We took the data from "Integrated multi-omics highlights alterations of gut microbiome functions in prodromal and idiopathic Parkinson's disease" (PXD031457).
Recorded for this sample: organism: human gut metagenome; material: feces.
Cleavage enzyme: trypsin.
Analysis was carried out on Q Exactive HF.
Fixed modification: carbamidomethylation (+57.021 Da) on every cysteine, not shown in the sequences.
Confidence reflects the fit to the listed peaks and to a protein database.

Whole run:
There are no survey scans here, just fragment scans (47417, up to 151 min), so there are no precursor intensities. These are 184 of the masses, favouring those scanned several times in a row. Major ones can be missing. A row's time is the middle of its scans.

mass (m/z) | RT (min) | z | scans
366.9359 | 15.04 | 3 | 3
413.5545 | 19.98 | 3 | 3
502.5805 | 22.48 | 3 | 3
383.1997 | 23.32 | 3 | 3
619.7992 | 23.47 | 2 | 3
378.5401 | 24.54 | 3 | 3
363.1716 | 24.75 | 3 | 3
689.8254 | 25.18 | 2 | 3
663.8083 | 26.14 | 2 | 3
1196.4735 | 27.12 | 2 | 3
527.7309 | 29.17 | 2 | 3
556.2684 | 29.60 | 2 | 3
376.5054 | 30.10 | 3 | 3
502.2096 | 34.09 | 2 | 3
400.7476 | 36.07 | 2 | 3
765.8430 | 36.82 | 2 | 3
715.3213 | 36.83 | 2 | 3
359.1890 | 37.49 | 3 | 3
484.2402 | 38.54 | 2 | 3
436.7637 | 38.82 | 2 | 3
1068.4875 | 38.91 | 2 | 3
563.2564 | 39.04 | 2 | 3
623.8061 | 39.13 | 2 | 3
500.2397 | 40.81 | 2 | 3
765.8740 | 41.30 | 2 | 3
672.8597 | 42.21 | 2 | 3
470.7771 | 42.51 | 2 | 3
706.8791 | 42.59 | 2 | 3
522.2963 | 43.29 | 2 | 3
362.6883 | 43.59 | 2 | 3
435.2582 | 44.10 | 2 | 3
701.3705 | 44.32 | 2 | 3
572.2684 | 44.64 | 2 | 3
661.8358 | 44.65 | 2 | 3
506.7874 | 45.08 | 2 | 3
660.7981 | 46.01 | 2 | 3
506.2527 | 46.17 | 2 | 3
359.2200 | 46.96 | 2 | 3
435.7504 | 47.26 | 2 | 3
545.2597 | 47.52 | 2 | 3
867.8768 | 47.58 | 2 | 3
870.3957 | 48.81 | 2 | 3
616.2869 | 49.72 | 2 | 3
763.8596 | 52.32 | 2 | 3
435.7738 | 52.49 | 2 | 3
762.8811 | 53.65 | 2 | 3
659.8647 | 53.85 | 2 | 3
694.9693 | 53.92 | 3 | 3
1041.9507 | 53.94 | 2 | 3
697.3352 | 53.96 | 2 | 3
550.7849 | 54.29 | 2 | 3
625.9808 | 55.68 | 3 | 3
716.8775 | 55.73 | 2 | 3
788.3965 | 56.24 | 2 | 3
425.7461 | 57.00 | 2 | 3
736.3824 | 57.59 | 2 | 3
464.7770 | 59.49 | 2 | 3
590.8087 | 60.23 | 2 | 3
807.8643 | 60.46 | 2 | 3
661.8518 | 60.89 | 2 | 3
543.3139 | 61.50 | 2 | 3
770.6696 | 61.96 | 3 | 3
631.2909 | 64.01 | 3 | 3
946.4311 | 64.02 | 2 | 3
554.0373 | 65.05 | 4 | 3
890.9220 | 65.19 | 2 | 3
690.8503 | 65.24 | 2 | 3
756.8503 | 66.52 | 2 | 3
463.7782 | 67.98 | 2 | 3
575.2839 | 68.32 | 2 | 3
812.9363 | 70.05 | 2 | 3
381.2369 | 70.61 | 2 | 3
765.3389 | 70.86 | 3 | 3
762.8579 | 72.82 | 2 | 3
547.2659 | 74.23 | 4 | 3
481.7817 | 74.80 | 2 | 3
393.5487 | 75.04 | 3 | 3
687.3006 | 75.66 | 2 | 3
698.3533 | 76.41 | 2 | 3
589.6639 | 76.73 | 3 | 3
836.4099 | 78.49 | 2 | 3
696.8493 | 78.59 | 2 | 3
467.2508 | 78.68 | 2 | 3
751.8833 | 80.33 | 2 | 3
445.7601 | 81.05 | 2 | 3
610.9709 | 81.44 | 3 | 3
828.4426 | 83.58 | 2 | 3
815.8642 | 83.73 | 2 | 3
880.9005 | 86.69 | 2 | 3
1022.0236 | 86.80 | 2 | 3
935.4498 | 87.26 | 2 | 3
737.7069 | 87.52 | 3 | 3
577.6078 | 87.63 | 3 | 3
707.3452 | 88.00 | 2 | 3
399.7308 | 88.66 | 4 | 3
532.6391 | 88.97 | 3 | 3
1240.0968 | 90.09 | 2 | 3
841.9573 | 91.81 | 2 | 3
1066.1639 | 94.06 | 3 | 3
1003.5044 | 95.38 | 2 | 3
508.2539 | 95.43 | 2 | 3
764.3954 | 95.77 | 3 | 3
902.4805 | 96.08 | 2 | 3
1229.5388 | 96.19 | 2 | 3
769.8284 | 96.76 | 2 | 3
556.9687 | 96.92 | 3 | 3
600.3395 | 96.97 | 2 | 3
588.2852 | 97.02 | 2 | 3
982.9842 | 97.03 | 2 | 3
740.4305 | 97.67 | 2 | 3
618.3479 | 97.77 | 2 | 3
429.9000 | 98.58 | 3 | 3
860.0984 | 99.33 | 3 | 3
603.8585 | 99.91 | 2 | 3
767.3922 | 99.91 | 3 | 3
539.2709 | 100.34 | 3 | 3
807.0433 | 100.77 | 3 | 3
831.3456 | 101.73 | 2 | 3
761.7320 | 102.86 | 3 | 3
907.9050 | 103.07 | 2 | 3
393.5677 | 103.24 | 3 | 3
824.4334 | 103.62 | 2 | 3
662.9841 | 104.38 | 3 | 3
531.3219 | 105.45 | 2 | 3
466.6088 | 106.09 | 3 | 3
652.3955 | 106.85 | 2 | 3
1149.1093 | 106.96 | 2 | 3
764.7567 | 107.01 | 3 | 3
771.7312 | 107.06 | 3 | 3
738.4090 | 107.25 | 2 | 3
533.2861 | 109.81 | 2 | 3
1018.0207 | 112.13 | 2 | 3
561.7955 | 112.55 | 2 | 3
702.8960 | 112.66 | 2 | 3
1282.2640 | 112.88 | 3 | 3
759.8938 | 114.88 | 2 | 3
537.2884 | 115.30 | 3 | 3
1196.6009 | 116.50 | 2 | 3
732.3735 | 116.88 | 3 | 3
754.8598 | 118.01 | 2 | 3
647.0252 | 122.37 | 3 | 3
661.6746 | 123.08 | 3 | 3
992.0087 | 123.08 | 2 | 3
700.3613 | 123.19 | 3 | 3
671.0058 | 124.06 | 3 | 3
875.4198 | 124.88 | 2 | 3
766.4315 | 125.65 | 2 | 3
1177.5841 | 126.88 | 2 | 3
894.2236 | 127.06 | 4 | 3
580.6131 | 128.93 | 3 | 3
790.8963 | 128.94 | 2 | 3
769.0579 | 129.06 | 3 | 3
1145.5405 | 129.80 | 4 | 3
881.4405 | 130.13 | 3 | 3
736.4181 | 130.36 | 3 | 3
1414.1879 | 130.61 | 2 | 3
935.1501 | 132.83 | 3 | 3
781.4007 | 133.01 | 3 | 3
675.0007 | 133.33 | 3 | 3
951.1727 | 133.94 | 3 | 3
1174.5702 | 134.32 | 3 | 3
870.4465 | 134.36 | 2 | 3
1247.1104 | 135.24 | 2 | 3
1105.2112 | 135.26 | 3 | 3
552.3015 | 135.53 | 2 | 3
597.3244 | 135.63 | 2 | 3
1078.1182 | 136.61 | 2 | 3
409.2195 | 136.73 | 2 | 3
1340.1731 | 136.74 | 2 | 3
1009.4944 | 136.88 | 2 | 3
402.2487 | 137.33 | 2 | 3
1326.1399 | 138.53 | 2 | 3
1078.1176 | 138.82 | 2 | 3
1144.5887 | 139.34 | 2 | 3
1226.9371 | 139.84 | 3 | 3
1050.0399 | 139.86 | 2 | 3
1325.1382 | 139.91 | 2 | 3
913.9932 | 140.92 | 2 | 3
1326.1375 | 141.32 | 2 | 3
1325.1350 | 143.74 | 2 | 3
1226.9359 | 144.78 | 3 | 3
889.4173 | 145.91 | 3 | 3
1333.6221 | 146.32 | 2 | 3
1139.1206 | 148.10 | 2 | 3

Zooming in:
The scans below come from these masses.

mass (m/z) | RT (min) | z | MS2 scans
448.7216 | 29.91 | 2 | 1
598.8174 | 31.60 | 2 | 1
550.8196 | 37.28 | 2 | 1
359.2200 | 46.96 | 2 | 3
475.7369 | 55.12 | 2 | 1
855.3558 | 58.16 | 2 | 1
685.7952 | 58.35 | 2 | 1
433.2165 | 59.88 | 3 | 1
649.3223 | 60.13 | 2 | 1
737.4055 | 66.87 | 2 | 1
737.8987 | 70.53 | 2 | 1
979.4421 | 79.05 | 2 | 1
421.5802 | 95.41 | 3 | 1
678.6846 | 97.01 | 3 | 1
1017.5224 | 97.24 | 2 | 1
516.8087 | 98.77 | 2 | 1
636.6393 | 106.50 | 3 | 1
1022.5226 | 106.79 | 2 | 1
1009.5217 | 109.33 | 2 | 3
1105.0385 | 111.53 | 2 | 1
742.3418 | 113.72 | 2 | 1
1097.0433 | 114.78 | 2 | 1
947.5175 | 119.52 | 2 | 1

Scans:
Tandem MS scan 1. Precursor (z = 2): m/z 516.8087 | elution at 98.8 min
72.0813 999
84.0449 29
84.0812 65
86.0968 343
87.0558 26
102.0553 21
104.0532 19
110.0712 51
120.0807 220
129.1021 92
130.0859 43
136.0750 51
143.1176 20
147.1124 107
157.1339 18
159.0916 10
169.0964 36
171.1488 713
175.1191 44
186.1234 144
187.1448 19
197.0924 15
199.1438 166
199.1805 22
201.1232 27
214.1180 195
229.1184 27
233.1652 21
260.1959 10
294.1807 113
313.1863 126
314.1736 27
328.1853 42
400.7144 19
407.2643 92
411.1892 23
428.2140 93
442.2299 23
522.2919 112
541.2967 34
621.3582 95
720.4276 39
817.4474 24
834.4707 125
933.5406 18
Candidate: VVNVVDLFK (firm, 99%)
Fragment matches: 72.0813 -> imm. V | 84.0812 -> imm. K-NH3 | 86.0968 -> imm. L/I | 87.0558 -> imm. N | 120.0807 -> imm. F | 129.1021 -> y1-H2O | 130.0859 -> y1-NH3 | 147.1124 -> y1 | 171.1488 -> a2 | 186.1234 -> internal-VN-CO | 199.1438 -> b2 | 201.1232 -> internal-DL-CO | 214.1180 -> internal-VN | 229.1184 -> internal-DL | 294.1807 -> y2 | 313.1863 -> b3 | 328.1853 -> internal-VDL | 407.2643 -> y3 | 428.2140 -> internal-NVVD | 522.2919 -> y4 | 621.3582 -> y5 | 720.4276 -> y6 | 817.4474 -> y7-NH3 | 834.4707 -> y7 | 933.5406 -> y8

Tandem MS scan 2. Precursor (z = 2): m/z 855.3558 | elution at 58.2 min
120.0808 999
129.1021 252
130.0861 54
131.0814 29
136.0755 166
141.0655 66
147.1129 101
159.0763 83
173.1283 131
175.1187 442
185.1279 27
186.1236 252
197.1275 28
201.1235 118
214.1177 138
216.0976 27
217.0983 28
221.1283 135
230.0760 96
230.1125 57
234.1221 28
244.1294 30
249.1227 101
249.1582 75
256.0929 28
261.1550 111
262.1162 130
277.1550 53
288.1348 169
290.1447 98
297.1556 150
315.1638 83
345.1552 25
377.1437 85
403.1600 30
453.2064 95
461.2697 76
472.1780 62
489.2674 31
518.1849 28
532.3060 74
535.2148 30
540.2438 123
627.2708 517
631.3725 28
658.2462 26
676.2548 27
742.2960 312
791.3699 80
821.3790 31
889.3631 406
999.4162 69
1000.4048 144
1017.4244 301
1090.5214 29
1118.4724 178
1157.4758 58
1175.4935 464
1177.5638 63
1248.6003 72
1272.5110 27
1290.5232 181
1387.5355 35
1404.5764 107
Candidate: GTFNDGTQFDSSYDR (firm, 99%)
Fragment matches: 120.0808 -> imm. F | 131.0814 -> a2 | 136.0755 -> imm. Y | 141.0655 -> b2-H2O | 159.0763 -> b2 | 175.1187 -> y1 | 221.1283 -> internal-TF-CO | 230.0760 -> internal-ND | 230.1125 -> internal-TQ | 234.1221 -> internal-FN-CO | 249.1227 -> internal-TF | 262.1162 -> internal-FN | 288.1348 -> b3-H2O | 290.1447 -> y2 | 377.1437 -> internal-FND | 403.1600 -> b4-NH3 | 453.2064 -> y3 | 518.1849 -> b5-NH3 | 535.2148 -> b5 | 540.2438 -> y4 | 627.2708 -> y5 | 676.2548 -> b7-NH3 | 742.2960 -> y6 | 889.3631 -> y7 | 999.4162 -> y8-H2O | 1000.4048 -> y8-NH3 | 1017.4244 -> y8 | 1118.4724 -> y9 | 1157.4758 -> y10-H2O | 1175.4935 -> y10 | 1272.5110 -> y11-H2O | 1290.5232 -> y11 | 1387.5355 -> y12-NH3 | 1404.5764 -> y12

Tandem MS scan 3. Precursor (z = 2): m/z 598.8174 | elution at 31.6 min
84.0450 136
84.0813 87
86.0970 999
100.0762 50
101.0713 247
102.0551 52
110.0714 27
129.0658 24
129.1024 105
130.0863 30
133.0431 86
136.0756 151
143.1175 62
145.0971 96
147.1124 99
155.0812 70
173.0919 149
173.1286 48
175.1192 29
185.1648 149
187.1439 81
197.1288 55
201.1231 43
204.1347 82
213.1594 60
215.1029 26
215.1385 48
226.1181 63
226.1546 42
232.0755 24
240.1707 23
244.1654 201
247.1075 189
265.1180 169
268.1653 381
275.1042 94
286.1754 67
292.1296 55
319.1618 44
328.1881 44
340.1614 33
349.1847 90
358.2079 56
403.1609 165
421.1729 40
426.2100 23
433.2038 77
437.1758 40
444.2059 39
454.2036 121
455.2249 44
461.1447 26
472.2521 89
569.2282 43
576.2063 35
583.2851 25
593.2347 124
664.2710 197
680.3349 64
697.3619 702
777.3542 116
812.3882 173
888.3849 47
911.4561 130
Candidate: ATIVDPQNNPK (firm, 99%)
Fragment matches: 84.0450 -> imm. Q-NH3 | 84.0813 -> imm. K-NH3 | 86.0970 -> imm. L/I | 101.0713 -> imm. Q | 129.1024 -> y1-H2O | 130.0863 -> y1-NH3 | 145.0971 -> a2 | 147.1124 -> y1 | 155.0812 -> b2-H2O | 173.0919 -> b2 | 185.1648 -> internal-IV-CO | 187.1439 -> internal-TI-CO | 197.1288 -> internal-TI-H2O | 213.1594 -> internal-IV | 215.1029 -> internal-VD | 215.1385 -> internal-TI | 226.1181 -> internal-PQ | 226.1546 -> y2-H2O | 244.1654 -> y2 | 268.1653 -> b3-H2O | 286.1754 -> b3 | 328.1881 -> internal-IVD | 340.1614 -> internal-PQN | 349.1847 -> y6^2 | 358.2079 -> y3 | 454.2036 -> internal-PQNN | 455.2249 -> y4-NH3 | 472.2521 -> y4 | 583.2851 -> y5-NH3 | 680.3349 -> y6-NH3 | 697.3619 -> y6 | 812.3882 -> y7 | 911.4561 -> y8

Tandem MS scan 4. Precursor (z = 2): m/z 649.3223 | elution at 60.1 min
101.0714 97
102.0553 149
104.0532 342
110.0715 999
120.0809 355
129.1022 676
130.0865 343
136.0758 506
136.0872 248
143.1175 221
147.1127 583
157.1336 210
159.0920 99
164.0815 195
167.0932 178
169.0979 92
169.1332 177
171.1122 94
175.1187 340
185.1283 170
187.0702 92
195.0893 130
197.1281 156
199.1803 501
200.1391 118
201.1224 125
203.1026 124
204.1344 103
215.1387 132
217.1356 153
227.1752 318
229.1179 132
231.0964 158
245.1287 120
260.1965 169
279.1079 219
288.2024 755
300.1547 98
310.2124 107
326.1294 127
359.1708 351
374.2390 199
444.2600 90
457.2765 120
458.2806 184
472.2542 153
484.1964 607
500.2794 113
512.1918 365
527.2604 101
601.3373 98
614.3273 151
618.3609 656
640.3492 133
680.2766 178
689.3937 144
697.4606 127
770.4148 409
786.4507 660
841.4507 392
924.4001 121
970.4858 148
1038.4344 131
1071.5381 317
Candidate: ADMGHPAPFNLK (firm, 99%)
Fragment matches: 104.0532 -> imm. M | 110.0715 -> imm. H | 120.0809 -> imm. F | 129.1022 -> y1-H2O | 130.0865 -> y1-NH3 | 147.1127 -> y1 | 187.0702 -> b2 | 260.1965 -> y2 | 326.1294 -> internal-MGH | 359.1708 -> internal-PFN | 374.2390 -> y3 | 472.2542 -> internal-PFNL | 484.1964 -> a5 | 512.1918 -> b5 | 527.2604 -> internal-PAPFN | 601.3373 -> y5-NH3 | 618.3609 -> y5 | 680.2766 -> b7 | 689.3937 -> y6 | 786.4507 -> y7 | 924.4001 -> b9 | 1038.4344 -> b10

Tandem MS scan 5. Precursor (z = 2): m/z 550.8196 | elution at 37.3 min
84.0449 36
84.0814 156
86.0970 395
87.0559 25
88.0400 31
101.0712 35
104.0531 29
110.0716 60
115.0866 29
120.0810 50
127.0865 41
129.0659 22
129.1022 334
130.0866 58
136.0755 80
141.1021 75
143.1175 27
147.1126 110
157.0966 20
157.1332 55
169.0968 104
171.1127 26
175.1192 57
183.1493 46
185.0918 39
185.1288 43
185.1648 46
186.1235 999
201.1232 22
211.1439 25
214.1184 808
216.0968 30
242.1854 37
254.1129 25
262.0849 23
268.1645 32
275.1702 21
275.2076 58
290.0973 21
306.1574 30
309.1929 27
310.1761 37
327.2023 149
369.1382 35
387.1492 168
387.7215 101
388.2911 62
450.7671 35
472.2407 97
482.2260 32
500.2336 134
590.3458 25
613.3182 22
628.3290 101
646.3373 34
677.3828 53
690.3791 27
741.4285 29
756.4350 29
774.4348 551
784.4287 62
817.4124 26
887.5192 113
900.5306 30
Candidate: NVIPSSDLKK (firm, 99%)
Fragment matches: 84.0814 -> imm. K-NH3 | 86.0970 -> imm. L/I | 87.0559 -> a1 | 88.0400 -> imm. D | 129.1022 -> y1-H2O | 130.0866 -> y1-NH3 | 147.1126 -> y1 | 157.0966 -> internal-PS-CO | 183.1493 -> internal-IP-CO | 185.0918 -> internal-PS | 186.1235 -> a2 | 211.1439 -> internal-IP | 214.1184 -> b2 | 242.1854 -> internal-LK | 275.2076 -> y2 | 290.0973 -> internal-SSD | 309.1929 -> b3-H2O | 310.1761 -> b3-NH3 | 327.2023 -> b3 | 387.1492 -> internal-PSSD | 387.7215 -> y7^2 | 388.2911 -> y3 | 500.2336 -> internal-PSSDL | 590.3458 -> y5 | 628.3290 -> internal-PSSDLK | 677.3828 -> y6 | 774.4348 -> y7 | 887.5192 -> y8

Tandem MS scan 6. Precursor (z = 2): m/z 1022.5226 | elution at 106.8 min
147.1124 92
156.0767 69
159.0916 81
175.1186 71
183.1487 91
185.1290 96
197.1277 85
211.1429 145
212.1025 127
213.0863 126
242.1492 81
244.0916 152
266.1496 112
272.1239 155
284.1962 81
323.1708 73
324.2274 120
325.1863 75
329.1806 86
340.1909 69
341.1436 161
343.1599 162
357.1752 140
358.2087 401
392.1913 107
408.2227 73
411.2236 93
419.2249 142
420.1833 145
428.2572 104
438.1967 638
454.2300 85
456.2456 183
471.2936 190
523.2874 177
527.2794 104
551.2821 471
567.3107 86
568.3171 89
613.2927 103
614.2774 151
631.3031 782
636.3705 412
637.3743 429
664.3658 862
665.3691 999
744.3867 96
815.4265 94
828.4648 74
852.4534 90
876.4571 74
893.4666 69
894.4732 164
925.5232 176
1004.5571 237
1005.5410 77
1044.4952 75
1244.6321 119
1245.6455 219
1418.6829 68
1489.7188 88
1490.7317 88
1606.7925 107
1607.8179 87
Candidate: VGDALVAFNLNDALPDTNGK (firm, 99%)
Fragment matches: 147.1124 -> y1 | 244.0916 -> internal-GDA | 272.1239 -> b3 | 284.1962 -> internal-ALV | 343.1599 -> b4 | 357.1752 -> internal-GDAL | 419.2249 -> y4 | 456.2456 -> b5 | 613.2927 -> y6-H2O | 614.2774 -> y6-NH3 | 631.3031 -> y6 | 744.3867 -> y7 | 815.4265 -> y8 | 1044.4952 -> y10 | 1418.6829 -> y13 | 1489.7188 -> y14 | 1490.7317 -> y14 isotope | 1607.8179 -> b16-H2O

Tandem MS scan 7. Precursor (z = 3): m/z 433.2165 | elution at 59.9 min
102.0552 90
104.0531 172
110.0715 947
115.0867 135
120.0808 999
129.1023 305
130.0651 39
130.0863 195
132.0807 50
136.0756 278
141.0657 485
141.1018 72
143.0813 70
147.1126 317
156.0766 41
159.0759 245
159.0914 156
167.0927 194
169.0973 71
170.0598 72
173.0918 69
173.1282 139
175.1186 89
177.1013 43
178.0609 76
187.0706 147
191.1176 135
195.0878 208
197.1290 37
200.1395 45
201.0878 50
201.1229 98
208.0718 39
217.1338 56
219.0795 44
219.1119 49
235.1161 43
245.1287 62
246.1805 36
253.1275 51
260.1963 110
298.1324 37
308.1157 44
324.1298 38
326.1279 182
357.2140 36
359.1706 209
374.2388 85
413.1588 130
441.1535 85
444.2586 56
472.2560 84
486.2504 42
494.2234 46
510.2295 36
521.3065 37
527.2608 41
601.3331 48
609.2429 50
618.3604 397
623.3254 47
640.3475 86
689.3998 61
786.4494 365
The same neutral mass as scan 4, at another charge and at about the same time. The peaks in common include scan 4's b2, y1, y2, y3, y5, y6 and y7.
Candidate: ADMGHPAPFNLK (firm, 99%)
Fragment matches: 104.0531 -> imm. M | 110.0715 -> imm. H | 120.0808 -> imm. F | 129.1023 -> y1-H2O | 130.0863 -> y1-NH3 | 141.1018 -> internal-PA-CO | 147.1126 -> y1 | 159.0759 -> a2 | 167.0927 -> internal-GH-CO | 169.0973 -> internal-PA | 187.0706 -> b2 | 195.0878 -> internal-GH | 217.1338 -> internal-PF-CO | 235.1161 -> internal-HP | 245.1287 -> internal-PF | 260.1963 -> y2 | 326.1279 -> internal-MGH | 357.2140 -> y3-NH3 | 359.1706 -> internal-PFN | 374.2388 -> y3 | 441.1535 -> internal-DMGH | 472.2560 -> internal-PFNL | 521.3065 -> y4 | 527.2608 -> internal-PAPFN | 601.3331 -> y5-NH3 | 609.2429 -> b6 | 618.3604 -> y5 | 640.3475 -> internal-PAPFNL | 689.3998 -> y6 | 786.4494 -> y7

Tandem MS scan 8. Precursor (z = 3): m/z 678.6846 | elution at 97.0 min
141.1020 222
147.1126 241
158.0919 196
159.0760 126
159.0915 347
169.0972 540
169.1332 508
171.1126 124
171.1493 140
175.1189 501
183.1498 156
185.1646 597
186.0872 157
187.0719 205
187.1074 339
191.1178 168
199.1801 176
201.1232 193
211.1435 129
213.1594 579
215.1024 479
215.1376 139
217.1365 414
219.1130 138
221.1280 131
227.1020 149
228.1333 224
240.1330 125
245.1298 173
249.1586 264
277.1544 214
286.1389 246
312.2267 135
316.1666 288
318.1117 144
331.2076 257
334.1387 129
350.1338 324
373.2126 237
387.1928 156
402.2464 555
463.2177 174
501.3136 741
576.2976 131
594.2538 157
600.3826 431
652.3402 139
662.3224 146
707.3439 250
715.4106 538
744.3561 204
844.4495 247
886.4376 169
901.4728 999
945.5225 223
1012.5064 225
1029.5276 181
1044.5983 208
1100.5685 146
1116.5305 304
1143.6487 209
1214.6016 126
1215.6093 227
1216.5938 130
Candidate: LM[+15.9949]GEFLINAQGEDVVAGVR (firm, 99%)
Fragment matches: 158.0919 -> y1-NH3 | 175.1189 -> y1 | 228.1333 -> internal-VAG | 331.2076 -> y3 | 334.1387 -> internal-GEF | 402.2464 -> y4 | 501.3136 -> y5 | 594.2538 -> b5 | 600.3826 -> y6 | 707.3439 -> b6 | 715.4106 -> y7 | 844.4495 -> y8 | 901.4728 -> y9 | 1012.5064 -> y10-NH3 | 1029.5276 -> y10 | 1100.5685 -> y11 | 1116.5305 -> b10-NH3 | 1214.6016 -> y12

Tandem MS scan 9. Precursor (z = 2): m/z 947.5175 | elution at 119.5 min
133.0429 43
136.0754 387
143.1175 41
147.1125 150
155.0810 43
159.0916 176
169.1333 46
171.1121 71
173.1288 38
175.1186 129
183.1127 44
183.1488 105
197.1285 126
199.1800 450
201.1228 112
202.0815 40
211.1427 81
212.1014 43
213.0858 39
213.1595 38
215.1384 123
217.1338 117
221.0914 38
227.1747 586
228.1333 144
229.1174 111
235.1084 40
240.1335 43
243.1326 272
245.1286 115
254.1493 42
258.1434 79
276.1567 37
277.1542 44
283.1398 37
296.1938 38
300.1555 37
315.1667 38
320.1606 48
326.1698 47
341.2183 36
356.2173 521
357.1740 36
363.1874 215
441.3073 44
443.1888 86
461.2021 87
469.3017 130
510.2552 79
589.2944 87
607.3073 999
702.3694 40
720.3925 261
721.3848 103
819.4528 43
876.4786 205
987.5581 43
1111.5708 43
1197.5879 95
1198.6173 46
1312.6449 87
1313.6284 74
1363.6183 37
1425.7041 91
Candidate: ILELLDSYAGVLPFSEK (tentative, 50%); or LLELLDSYAGVLPFSEK (tentative, 50%)
Fragment matches, taking the likeliest candidate: 136.0754 -> imm. Y | 147.1125 -> y1 | 183.1488 -> internal-LP-CO | 199.1800 -> a2 | 201.1228 -> internal-LD-CO | 211.1427 -> internal-LP | 213.1595 -> internal-VL | 215.1384 -> internal-LE-CO | 217.1338 -> internal-PF-CO | 227.1747 -> b2 | 228.1333 -> internal-AGV | 229.1174 -> internal-LD | 235.1084 -> internal-YA | 243.1326 -> internal-LE | 245.1286 -> internal-PF | 258.1434 -> y2-H2O | 276.1567 -> y2 | 341.2183 -> internal-AGVL | 356.2173 -> b3 | 363.1874 -> y3 | 441.3073 -> a4 | 461.2021 -> internal-PFSE | 469.3017 -> b4 | 510.2552 -> y4 | 589.2944 -> y5-H2O | 607.3073 -> y5 | 720.3925 -> y6 | 819.4528 -> y7 | 876.4786 -> y8 | 1312.6449 -> y12

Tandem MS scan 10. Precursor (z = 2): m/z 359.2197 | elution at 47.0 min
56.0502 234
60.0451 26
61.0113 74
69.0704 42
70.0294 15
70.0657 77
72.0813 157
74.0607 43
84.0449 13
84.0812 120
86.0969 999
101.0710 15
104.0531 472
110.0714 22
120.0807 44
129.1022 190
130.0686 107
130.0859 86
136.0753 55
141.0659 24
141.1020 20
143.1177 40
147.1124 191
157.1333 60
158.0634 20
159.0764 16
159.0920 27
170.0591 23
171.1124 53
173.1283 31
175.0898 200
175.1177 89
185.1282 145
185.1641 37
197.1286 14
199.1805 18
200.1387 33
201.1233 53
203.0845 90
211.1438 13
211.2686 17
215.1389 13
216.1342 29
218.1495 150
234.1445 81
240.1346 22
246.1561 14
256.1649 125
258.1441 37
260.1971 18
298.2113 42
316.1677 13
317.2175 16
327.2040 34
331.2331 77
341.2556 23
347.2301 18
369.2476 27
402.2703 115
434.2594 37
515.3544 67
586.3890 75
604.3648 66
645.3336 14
Candidate: MAIALAK (firm, 99%)
Fragment matches: 84.0812 -> imm. K-NH3 | 86.0969 -> imm. L/I | 104.0531 -> imm. M | 129.1022 -> y1-H2O | 130.0859 -> y1-NH3 | 147.1124 -> y1 | 157.1333 -> internal-AI-CO | 175.0898 -> a2 | 185.1282 -> internal-AI | 200.1387 -> y2-H2O | 201.1233 -> y2-NH3 | 203.0845 -> b2 | 218.1495 -> y2 | 256.1649 -> internal-AIA | 298.2113 -> internal-IAL | 316.1677 -> b3 | 331.2331 -> y3 | 369.2476 -> internal-AIAL | 402.2703 -> y4 | 515.3544 -> y5 | 586.3890 -> y6

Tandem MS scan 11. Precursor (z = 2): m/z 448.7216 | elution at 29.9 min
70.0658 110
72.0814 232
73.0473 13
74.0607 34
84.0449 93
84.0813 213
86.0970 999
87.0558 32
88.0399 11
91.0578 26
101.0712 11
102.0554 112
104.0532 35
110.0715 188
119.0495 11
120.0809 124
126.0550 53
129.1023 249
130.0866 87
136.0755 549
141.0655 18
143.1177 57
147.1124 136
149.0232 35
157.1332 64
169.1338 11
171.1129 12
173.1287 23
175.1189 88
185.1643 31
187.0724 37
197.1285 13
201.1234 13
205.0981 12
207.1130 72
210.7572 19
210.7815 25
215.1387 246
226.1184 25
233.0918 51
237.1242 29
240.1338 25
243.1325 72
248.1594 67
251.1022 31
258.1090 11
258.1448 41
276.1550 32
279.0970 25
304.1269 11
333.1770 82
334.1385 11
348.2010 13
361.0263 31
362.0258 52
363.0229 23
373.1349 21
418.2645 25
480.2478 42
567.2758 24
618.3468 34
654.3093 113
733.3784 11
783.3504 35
Candidate: LESSFGEK (firm, 99%)
Fragment matches: 84.0449 -> imm. E-H2O | 84.0813 -> imm. K-NH3 | 86.0970 -> imm. L/I | 102.0554 -> imm. E | 120.0809 -> imm. F | 129.1023 -> y1-H2O | 130.0866 -> y1-NH3 | 147.1124 -> y1 | 187.0724 -> internal-GE | 205.0981 -> internal-FG | 215.1387 -> a2 | 243.1325 -> b2 | 258.1448 -> y2-H2O | 276.1550 -> y2 | 333.1770 -> y3 | 334.1385 -> internal-FGE | 480.2478 -> y4 | 567.2758 -> y5 | 654.3093 -> y6 | 783.3504 -> y7

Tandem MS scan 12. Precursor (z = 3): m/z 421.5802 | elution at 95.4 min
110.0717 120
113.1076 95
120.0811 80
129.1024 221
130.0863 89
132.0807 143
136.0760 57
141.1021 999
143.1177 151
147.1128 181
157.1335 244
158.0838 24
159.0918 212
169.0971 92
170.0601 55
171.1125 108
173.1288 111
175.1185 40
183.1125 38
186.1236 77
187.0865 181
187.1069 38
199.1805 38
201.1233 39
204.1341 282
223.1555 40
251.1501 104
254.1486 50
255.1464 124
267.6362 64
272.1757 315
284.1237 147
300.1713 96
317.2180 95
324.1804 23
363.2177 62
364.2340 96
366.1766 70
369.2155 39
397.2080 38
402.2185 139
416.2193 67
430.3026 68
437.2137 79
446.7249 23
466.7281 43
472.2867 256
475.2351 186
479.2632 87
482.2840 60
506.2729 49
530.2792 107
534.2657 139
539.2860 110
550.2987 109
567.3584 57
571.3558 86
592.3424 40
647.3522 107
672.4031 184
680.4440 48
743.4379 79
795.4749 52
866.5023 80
Candidate: LWPADLHLIGK (firm, 98%)
Fragment matches: 110.0717 -> imm. H | 129.1024 -> y1-H2O | 130.0863 -> y1-NH3 | 147.1128 -> y1 | 159.0918 -> imm. W | 186.1236 -> y2-H2O | 187.1069 -> y2-NH3 | 204.1341 -> y2 | 272.1757 -> a2 | 284.1237 -> internal-PAD | 300.1713 -> b2 | 317.2180 -> y3 | 364.2340 -> internal-LHL | 366.1766 -> internal-DLH | 397.2080 -> internal-PADL | 430.3026 -> y4 | 437.2137 -> internal-ADLH | 479.2632 -> internal-DLHL | 482.2840 -> y9^2 | 534.2657 -> internal-PADLH | 567.3584 -> y5 | 647.3522 -> internal-PADLHL | 680.4440 -> y6 | 795.4749 -> y7 | 866.5023 -> y8

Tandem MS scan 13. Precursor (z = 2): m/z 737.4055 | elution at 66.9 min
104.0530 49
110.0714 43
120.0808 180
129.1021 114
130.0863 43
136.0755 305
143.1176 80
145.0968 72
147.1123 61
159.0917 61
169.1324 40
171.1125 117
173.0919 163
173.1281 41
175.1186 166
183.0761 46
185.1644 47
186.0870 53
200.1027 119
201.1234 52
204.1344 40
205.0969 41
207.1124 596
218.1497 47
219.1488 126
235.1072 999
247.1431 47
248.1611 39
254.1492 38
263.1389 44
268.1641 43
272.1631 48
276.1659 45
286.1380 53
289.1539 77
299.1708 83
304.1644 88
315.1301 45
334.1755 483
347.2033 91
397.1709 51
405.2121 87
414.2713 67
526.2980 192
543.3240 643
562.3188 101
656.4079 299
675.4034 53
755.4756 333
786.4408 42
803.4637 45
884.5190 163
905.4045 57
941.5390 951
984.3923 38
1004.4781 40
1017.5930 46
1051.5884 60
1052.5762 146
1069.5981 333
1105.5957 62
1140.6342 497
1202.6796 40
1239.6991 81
Candidate: AYVAQGEVLPVATR (firm, 99%)
Fragment matches: 136.0755 -> imm. Y | 143.1176 -> internal-VA-CO | 145.0968 -> internal-AT-CO | 171.1125 -> internal-VA | 173.0919 -> internal-AT | 175.1186 -> y1 | 186.0870 -> internal-QG | 200.1027 -> internal-AQ | 207.1124 -> a2 | 235.1072 -> b2 | 263.1389 -> internal-YV | 268.1641 -> internal-PVA | 276.1659 -> y2 | 286.1380 -> internal-GEV | 299.1708 -> internal-VAQ | 315.1301 -> internal-QGE | 334.1755 -> b3 | 347.2033 -> y3 | 405.2121 -> b4 | 526.2980 -> y5-NH3 | 543.3240 -> y5 | 656.4079 -> y6 | 755.4756 -> y7 | 884.5190 -> y8 | 941.5390 -> y9 | 1051.5884 -> y10-H2O | 1052.5762 -> y10-NH3 | 1069.5981 -> y10 | 1140.6342 -> y11 | 1239.6991 -> y12

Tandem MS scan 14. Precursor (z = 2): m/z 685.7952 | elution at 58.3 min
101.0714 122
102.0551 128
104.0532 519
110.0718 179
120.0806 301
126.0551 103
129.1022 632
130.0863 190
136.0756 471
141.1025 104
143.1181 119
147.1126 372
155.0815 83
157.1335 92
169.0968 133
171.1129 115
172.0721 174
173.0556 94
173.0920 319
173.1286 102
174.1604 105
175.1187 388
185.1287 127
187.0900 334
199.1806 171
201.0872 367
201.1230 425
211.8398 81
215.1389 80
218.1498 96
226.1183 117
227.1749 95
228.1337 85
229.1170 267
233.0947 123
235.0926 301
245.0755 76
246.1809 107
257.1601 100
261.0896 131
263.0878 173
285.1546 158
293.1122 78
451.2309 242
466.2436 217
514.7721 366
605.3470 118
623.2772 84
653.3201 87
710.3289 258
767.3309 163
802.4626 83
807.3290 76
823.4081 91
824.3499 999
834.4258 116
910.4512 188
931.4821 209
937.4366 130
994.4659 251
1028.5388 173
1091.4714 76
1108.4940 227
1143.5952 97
Candidate: MMNGIGGSGDFT[+27.9949]R (good, 85%)
Fragment matches: 104.0532 -> imm. M | 120.0806 -> imm. F | 175.1187 -> y1 | 228.1337 -> internal-GIG | 235.0926 -> a2 | 245.0755 -> b2-H2O | 263.0878 -> b2 | 285.1546 -> internal-NGI | 451.2309 -> y3 | 623.2772 -> y5 | 767.3309 -> y7 | 807.3290 -> y8-NH3 | 824.3499 -> y8 | 937.4366 -> y9 | 994.4659 -> y10 | 1091.4714 -> y11-NH3 | 1108.4940 -> y11

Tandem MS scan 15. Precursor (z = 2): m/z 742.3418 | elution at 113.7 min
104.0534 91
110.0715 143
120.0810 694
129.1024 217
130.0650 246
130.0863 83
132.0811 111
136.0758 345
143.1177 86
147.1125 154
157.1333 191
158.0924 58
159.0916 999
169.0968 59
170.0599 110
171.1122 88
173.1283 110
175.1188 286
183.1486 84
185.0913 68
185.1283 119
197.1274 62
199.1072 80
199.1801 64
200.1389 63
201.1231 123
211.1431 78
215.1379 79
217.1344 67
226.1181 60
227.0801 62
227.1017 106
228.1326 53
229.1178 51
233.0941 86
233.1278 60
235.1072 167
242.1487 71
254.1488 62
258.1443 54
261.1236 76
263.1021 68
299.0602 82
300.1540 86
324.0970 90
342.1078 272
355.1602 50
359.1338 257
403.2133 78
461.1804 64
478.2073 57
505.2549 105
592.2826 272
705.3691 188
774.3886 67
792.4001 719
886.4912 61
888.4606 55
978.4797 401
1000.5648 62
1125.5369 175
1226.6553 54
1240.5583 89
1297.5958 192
Candidate: WGDFWSLSGSWR (firm, 99%)
Fragment matches: 120.0810 -> imm. F | 158.0924 -> y1-NH3 | 159.0916 -> imm. W | 173.1283 -> internal-SL-CO | 175.1188 -> y1 | 201.1231 -> internal-SL | 235.1072 -> internal-DF-CO | 258.1443 -> internal-LSG | 263.1021 -> internal-DF | 359.1338 -> b3 | 505.2549 -> y4 | 592.2826 -> y5 | 705.3691 -> y6 | 774.3886 -> y7-H2O | 792.4001 -> y7 | 978.4797 -> y8 | 1125.5369 -> y9 | 1297.5958 -> y11

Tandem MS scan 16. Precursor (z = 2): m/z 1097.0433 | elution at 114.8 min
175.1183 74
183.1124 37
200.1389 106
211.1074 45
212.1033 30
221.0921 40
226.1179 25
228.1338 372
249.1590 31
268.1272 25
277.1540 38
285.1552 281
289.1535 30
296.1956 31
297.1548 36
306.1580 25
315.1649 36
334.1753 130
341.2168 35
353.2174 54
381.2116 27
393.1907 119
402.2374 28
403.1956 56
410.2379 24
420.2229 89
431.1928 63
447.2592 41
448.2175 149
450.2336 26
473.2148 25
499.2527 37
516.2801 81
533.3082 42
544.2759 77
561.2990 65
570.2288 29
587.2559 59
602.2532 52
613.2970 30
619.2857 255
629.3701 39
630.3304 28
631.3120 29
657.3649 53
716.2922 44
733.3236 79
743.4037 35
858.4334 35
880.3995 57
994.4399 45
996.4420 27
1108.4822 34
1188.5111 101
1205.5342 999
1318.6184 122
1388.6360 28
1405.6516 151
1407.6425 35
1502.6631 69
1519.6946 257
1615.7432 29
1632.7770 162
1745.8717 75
Candidate: NLGYLLNSLPNNFNPESMR (firm, 99%)
Fragment matches: 175.1183 -> y1 | 200.1389 -> a2 | 211.1074 -> b2-NH3 | 212.1033 -> internal-PN | 221.0921 -> internal-GY | 228.1338 -> b2 | 249.1590 -> internal-YL-CO | 268.1272 -> b3-NH3 | 277.1540 -> internal-YL | 285.1552 -> b3 | 297.1548 -> internal-LNS-H2O | 306.1580 -> y2 | 315.1649 -> internal-LNS | 334.1753 -> internal-LGY | 341.2168 -> internal-LLN | 393.1907 -> y3 | 420.2229 -> a4 | 431.1928 -> b4-NH3 | 447.2592 -> internal-LGYL | 448.2175 -> b4 | 473.2148 -> internal-PNNF | 533.3082 -> a5 | 544.2759 -> b5-NH3 | 561.2990 -> b5 | 587.2559 -> internal-PNNFN | 602.2532 -> y5-NH3 | 619.2857 -> y5 | 657.3649 -> b6-NH3 | 733.3236 -> y6 | 858.4334 -> b8-NH3 | 880.3995 -> y7 | 994.4399 -> y8 | 1108.4822 -> y9 | 1188.5111 -> y10-NH3 | 1205.5342 -> y10 | 1318.6184 -> y11 | 1388.6360 -> y12-NH3 | 1405.6516 -> y12 | 1502.6631 -> y13-NH3 | 1519.6946 -> y13 | 1615.7432 -> y14-NH3 | 1632.7770 -> y14 | 1745.8717 -> y15

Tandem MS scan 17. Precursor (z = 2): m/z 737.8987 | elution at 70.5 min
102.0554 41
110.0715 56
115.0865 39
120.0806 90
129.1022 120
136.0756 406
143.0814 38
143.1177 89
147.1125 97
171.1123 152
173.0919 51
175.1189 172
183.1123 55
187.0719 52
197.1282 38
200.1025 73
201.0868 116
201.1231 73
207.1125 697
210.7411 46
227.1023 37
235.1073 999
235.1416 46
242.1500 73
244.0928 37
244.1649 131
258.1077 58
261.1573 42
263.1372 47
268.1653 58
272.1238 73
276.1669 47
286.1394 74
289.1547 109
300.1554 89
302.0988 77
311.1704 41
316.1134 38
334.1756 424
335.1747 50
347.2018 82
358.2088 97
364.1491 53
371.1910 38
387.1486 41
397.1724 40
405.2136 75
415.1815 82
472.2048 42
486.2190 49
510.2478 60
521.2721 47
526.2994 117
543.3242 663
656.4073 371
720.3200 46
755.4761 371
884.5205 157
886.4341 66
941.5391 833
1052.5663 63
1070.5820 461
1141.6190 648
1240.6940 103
Against scan 13, the neutral mass is about 0.99 Da heavier. Shared peaks include that scan's y1, y2, y3, y5, y6, y7, y8 and y9. Moved by the same mass: that scan's y10 to 1070.5820, y11 to 1141.6190, y12 to 1240.6940.
Candidate: AYVAQ[+0.9840]GEVLPVATR (firm, 99%)
Fragment matches: 102.0554 -> imm. E | 136.0756 -> imm. Y | 143.1177 -> internal-VA-CO | 171.1123 -> internal-VA | 173.0919 -> internal-AT | 175.1189 -> y1 | 187.0719 -> internal-Q[+0.9840]G | 197.1282 -> internal-PV | 201.0868 -> internal-AQ[+0.9840] | 207.1125 -> a2 | 235.1073 -> b2 | 235.1416 -> internal-YV-CO | 258.1077 -> internal-AQ[+0.9840]G | 263.1372 -> internal-YV | 268.1653 -> internal-PVA | 276.1669 -> y2 | 286.1394 -> internal-GEV | 300.1554 -> internal-VAQ[+0.9840] | 316.1134 -> internal-Q[+0.9840]GE | 334.1756 -> b3 | 347.2018 -> y3 | 387.1486 -> internal-AQ[+0.9840]GE | 405.2136 -> b4 | 415.1815 -> internal-Q[+0.9840]GEV | 526.2994 -> y5-NH3 | 543.3242 -> y5 | 656.4073 -> y6 | 720.3200 -> b7 | 755.4761 -> y7 | 884.5205 -> y8 | 941.5391 -> y9 | 1052.5663 -> y10-H2O | 1070.5820 -> y10 | 1141.6190 -> y11 | 1240.6940 -> y12

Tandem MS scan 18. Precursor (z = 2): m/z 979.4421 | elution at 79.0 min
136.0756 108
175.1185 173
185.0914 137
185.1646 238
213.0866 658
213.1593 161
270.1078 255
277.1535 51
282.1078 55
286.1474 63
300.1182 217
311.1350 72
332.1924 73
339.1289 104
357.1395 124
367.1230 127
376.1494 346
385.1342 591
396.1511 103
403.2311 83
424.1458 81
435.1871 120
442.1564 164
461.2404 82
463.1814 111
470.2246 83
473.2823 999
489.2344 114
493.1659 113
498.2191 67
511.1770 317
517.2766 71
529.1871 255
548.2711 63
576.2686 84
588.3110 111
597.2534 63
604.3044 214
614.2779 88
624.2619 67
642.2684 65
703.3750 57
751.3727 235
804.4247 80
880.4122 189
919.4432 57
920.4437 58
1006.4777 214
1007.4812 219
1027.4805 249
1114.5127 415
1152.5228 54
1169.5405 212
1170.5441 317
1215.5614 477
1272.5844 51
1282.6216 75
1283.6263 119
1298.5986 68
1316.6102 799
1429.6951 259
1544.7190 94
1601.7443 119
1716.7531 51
Candidate: SGPDGDITTSFEYDGIQR (firm, 99%)
Fragment matches: 136.0756 -> imm. Y | 175.1185 -> y1 | 185.0914 -> internal-PD-CO | 213.0866 -> internal-PD | 270.1078 -> internal-GPD | 286.1474 -> y2-NH3 | 339.1289 -> b4-H2O | 357.1395 -> b4 | 385.1342 -> internal-PDGD | 396.1511 -> b5-H2O | 473.2823 -> y4 | 498.2191 -> internal-PDGDI | 511.1770 -> b6-H2O | 529.1871 -> b6 | 588.3110 -> y5 | 614.2779 -> a7 | 624.2619 -> b7-H2O | 642.2684 -> b7 | 751.3727 -> y6 | 880.4122 -> y7 | 1027.4805 -> y8 | 1114.5127 -> y9 | 1215.5614 -> y10 | 1298.5986 -> y11-H2O | 1316.6102 -> y11 | 1429.6951 -> y12 | 1544.7190 -> y13 | 1601.7443 -> y14 | 1716.7531 -> y15

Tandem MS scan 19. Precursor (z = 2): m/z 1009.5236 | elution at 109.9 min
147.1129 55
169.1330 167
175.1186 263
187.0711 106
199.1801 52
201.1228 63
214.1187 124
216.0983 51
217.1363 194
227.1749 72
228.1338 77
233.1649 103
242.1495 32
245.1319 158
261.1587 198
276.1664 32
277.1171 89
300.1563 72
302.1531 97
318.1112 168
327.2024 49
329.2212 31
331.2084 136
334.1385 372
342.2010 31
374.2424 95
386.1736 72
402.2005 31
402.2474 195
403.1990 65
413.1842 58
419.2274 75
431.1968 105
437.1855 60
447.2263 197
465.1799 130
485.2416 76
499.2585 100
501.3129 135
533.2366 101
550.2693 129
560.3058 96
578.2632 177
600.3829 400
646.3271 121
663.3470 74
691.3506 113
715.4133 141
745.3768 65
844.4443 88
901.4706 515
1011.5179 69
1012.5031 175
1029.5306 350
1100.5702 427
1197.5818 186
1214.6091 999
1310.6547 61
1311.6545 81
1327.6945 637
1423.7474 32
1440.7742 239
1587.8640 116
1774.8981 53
Against scan 8, this peptide measures about 16.00 Da lighter. Recurring here: scan 8's y5, y6, y7, y8, y9, y10, y11 and y12. Shifted by that mass: that scan's b5 to 578.2632, b6 to 691.3506.
Candidate: LMGEFLINAQGEDVVAGVR (firm, 99%)
Fragment matches: 175.1186 -> y1 | 187.0711 -> internal-GE | 199.1801 -> internal-LI-CO | 217.1363 -> a2 | 227.1749 -> internal-LI | 228.1338 -> internal-IN | 233.1649 -> internal-FL-CO | 245.1319 -> b2 | 261.1587 -> internal-FL | 277.1171 -> internal-EF | 302.1531 -> b3 | 318.1112 -> internal-MGE | 327.2024 -> internal-VVAG | 331.2084 -> y3 | 334.1385 -> internal-GEF | 374.2424 -> internal-FLI | 402.2474 -> y4 | 403.1990 -> a4 | 413.1842 -> b4-H2O | 431.1968 -> b4 | 447.2263 -> internal-GEFL | 465.1799 -> internal-MGEF | 501.3129 -> y5 | 550.2693 -> a5 | 578.2632 -> b5 | 600.3829 -> y6 | 691.3506 -> b6 | 715.4133 -> y7 | 844.4443 -> y8 | 901.4706 -> y9 | 1011.5179 -> y10-H2O | 1012.5031 -> y10-NH3 | 1029.5306 -> y10 | 1100.5702 -> y11 | 1197.5818 -> y12-NH3 | 1214.6091 -> y12 | 1310.6547 -> y13-NH3 | 1311.6545 -> y13-NH3 isotope | 1327.6945 -> y13 | 1423.7474 -> y14-NH3 | 1440.7742 -> y14 | 1587.8640 -> y15

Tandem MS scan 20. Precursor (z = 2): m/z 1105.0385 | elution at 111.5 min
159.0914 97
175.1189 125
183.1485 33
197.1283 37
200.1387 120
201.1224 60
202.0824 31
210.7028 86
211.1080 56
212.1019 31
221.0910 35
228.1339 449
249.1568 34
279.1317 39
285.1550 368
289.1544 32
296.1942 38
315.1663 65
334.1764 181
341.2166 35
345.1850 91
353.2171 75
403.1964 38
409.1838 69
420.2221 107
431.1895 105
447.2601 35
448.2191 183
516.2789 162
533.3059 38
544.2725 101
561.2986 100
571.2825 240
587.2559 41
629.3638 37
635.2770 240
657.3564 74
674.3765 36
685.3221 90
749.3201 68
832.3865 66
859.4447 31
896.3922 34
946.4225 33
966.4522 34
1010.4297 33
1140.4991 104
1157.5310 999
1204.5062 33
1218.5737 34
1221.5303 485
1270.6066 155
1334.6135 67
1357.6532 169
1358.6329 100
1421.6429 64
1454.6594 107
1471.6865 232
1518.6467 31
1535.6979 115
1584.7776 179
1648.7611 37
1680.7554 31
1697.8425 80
Against scan 16, this peptide measures about 15.99 Da heavier. Shared peaks include that scan's b2, b3, b4, b5 and y1. Moved by the same mass: that scan's y3 to 409.1838, y5 to 635.2770, y6 to 749.3201, y7 to 896.3922, y8 to 1010.4297.
Candidate: NLGYLLNSLPNNFNPESM[+15.9949]R (firm, 99%)
Fragment matches: 175.1189 -> y1 | 200.1387 -> a2 | 201.1224 -> internal-SL | 202.0824 -> internal-NS | 211.1080 -> b2-NH3 | 212.1019 -> internal-PN | 221.0910 -> internal-GY | 228.1339 -> b2 | 285.1550 -> b3 | 315.1663 -> internal-LNS | 334.1764 -> internal-LGY | 341.2166 -> internal-LLN | 345.1850 -> y3-CH4SO | 409.1838 -> y3 | 420.2221 -> a4 | 431.1895 -> b4-NH3 | 447.2601 -> internal-LGYL | 448.2191 -> b4 | 533.3059 -> a5 | 544.2725 -> b5-NH3 | 561.2986 -> b5 | 571.2825 -> y5-CH4SO | 587.2559 -> internal-PNNFN | 635.2770 -> y5 | 657.3564 -> b6-NH3 | 674.3765 -> b6 | 685.3221 -> y6-CH4SO | 749.3201 -> y6 | 832.3865 -> y7-CH4SO | 896.3922 -> y7 | 1010.4297 -> y8 | 1157.5310 -> y10-CH4SO | 1204.5062 -> y10-NH3 | 1221.5303 -> y10 | 1270.6066 -> y11-CH4SO | 1334.6135 -> y11 | 1357.6532 -> y12-CH4SO | 1421.6429 -> y12 | 1471.6865 -> y13-CH4SO | 1518.6467 -> y13-NH3 | 1535.6979 -> y13 | 1584.7776 -> y14-CH4SO | 1648.7611 -> y14

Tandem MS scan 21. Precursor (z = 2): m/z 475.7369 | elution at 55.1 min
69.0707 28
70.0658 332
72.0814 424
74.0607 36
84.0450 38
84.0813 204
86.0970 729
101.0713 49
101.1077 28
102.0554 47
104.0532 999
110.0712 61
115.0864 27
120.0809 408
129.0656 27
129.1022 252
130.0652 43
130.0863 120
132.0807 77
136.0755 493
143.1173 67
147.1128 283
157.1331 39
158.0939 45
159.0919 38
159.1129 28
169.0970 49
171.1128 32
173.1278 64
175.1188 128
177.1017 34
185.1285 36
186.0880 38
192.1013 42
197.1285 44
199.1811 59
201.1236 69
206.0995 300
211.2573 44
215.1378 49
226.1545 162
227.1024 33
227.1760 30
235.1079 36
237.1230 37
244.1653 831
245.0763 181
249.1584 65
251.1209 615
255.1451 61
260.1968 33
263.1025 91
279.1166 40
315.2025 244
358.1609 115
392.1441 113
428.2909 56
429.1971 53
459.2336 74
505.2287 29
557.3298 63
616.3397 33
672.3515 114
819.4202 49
Candidate: MFDEIAPK (firm, 99%)
Fragment matches: 70.0658 -> imm. P | 84.0450 -> imm. E-H2O | 84.0813 -> imm. K-NH3 | 86.0970 -> imm. L/I | 101.1077 -> imm. K | 102.0554 -> imm. E | 104.0532 -> imm. M | 120.0809 -> imm. F | 129.1022 -> y1-H2O | 130.0863 -> y1-NH3 | 147.1128 -> y1 | 157.1331 -> internal-IA-CO | 169.0970 -> internal-AP | 185.1285 -> internal-IA | 226.1545 -> y2-H2O | 235.1079 -> internal-FD-CO | 244.1653 -> y2 | 245.0763 -> internal-DE | 251.1209 -> a2 | 263.1025 -> internal-FD | 279.1166 -> b2 | 315.2025 -> y3 | 358.1609 -> internal-DEI | 392.1441 -> internal-FDE | 428.2909 -> y4 | 429.1971 -> internal-DEIA | 505.2287 -> internal-FDEI | 557.3298 -> y5 | 672.3515 -> y6 | 819.4202 -> y7

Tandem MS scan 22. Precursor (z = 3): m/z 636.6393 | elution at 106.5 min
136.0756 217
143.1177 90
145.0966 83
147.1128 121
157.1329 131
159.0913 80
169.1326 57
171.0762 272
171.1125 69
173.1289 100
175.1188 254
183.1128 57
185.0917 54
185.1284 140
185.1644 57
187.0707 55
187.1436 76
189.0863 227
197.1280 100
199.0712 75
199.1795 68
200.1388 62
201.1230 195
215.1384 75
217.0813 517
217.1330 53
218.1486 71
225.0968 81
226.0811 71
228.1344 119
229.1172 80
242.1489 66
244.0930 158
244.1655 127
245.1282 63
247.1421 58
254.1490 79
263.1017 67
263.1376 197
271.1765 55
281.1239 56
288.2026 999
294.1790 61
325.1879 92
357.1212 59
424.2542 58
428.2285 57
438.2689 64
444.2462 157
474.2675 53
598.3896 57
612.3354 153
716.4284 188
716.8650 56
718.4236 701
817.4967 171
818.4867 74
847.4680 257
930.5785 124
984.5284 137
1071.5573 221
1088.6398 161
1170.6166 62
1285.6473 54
Candidate: TDAGMFDVSHMTIVDLR (firm, 99%)
Fragment matches: 175.1188 -> y1 | 189.0863 -> a2 | 199.0712 -> b2-H2O | 217.0813 -> b2 | 244.0930 -> internal-DAG | 271.1765 -> y2-NH3 | 288.2026 -> y2 | 716.4284 -> y6 | 716.8650 -> y12^2 | 847.4680 -> y7 | 984.5284 -> y8 | 1071.5573 -> y9 | 1170.6166 -> y10 | 1285.6473 -> y11

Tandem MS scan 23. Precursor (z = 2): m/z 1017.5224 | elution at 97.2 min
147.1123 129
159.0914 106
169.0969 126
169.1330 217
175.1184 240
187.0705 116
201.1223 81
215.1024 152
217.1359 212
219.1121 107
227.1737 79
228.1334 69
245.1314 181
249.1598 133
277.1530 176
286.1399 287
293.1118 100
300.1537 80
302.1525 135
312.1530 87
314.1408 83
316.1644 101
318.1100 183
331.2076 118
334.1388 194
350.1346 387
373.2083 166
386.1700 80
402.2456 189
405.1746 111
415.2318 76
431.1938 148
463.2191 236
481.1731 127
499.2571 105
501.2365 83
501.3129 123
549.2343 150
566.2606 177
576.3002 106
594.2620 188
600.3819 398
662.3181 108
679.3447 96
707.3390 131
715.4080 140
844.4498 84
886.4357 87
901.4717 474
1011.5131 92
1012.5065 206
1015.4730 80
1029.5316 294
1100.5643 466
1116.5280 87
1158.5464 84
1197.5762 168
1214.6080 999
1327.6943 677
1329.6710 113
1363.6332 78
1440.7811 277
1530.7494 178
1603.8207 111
The same neutral mass as scan 8, at another charge and at about the same time. Recurring here: that scan's y5, y6, y7, y8, y9, y10, y11 and y12.
Candidate: LM[+15.9949]GEFLINAQGEDVVAGVR (firm, 99%)
Fragment matches: 175.1184 -> y1 | 187.0705 -> internal-GE | 215.1024 -> internal-DV | 227.1737 -> internal-LI | 228.1334 -> internal-IN | 331.2076 -> y3 | 334.1388 -> internal-GEF | 402.2456 -> y4 | 481.1731 -> internal-M[+15.9949]GEF | 501.3129 -> y5 | 566.2606 -> a5 | 594.2620 -> b5 | 600.3819 -> y6 | 679.3447 -> a6 | 707.3390 -> b6 | 715.4080 -> y7 | 844.4498 -> y8 | 901.4717 -> y9 | 1011.5131 -> y10-H2O | 1012.5065 -> y10-NH3 | 1029.5316 -> y10 | 1100.5643 -> y11 | 1116.5280 -> b10-NH3 | 1197.5762 -> y12-NH3 | 1214.6080 -> y12 | 1327.6943 -> y13 | 1440.7811 -> y14

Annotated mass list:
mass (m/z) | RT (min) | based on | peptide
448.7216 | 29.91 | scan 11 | LESSFGEK
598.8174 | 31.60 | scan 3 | ATIVDPQNNPK
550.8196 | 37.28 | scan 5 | NVIPSSDLKK
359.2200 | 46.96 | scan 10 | MAIALAK
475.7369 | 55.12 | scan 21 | MFDEIAPK
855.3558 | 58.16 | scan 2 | GTFNDGTQFDSSYDR
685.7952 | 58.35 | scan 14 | MMNGIGGSGDFT[+27.9949]R
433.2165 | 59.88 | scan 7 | ADMGHPAPFNLK
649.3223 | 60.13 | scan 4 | ADMGHPAPFNLK
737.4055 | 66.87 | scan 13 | AYVAQGEVLPVATR
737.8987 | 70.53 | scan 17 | AYVAQ[+0.9840]GEVLPVATR
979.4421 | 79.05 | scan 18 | SGPDGDITTSFEYDGIQR
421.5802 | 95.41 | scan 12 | LWPADLHLIGK
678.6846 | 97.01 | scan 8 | LM[+15.9949]GEFLINAQGEDVVAGVR
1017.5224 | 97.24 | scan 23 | LM[+15.9949]GEFLINAQGEDVVAGVR
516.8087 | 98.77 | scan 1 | VVNVVDLFK
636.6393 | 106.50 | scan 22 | TDAGMFDVSHMTIVDLR
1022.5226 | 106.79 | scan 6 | VGDALVAFNLNDALPDTNGK
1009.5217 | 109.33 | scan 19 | LMGEFLINAQGEDVVAGVR
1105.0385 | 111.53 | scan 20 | NLGYLLNSLPNNFNPESM[+15.9949]R
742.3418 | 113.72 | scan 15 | WGDFWSLSGSWR
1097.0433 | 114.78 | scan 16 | NLGYLLNSLPNNFNPESMR
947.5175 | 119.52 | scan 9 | ILELLDSYAGVLPFSEK (I or L uncertain)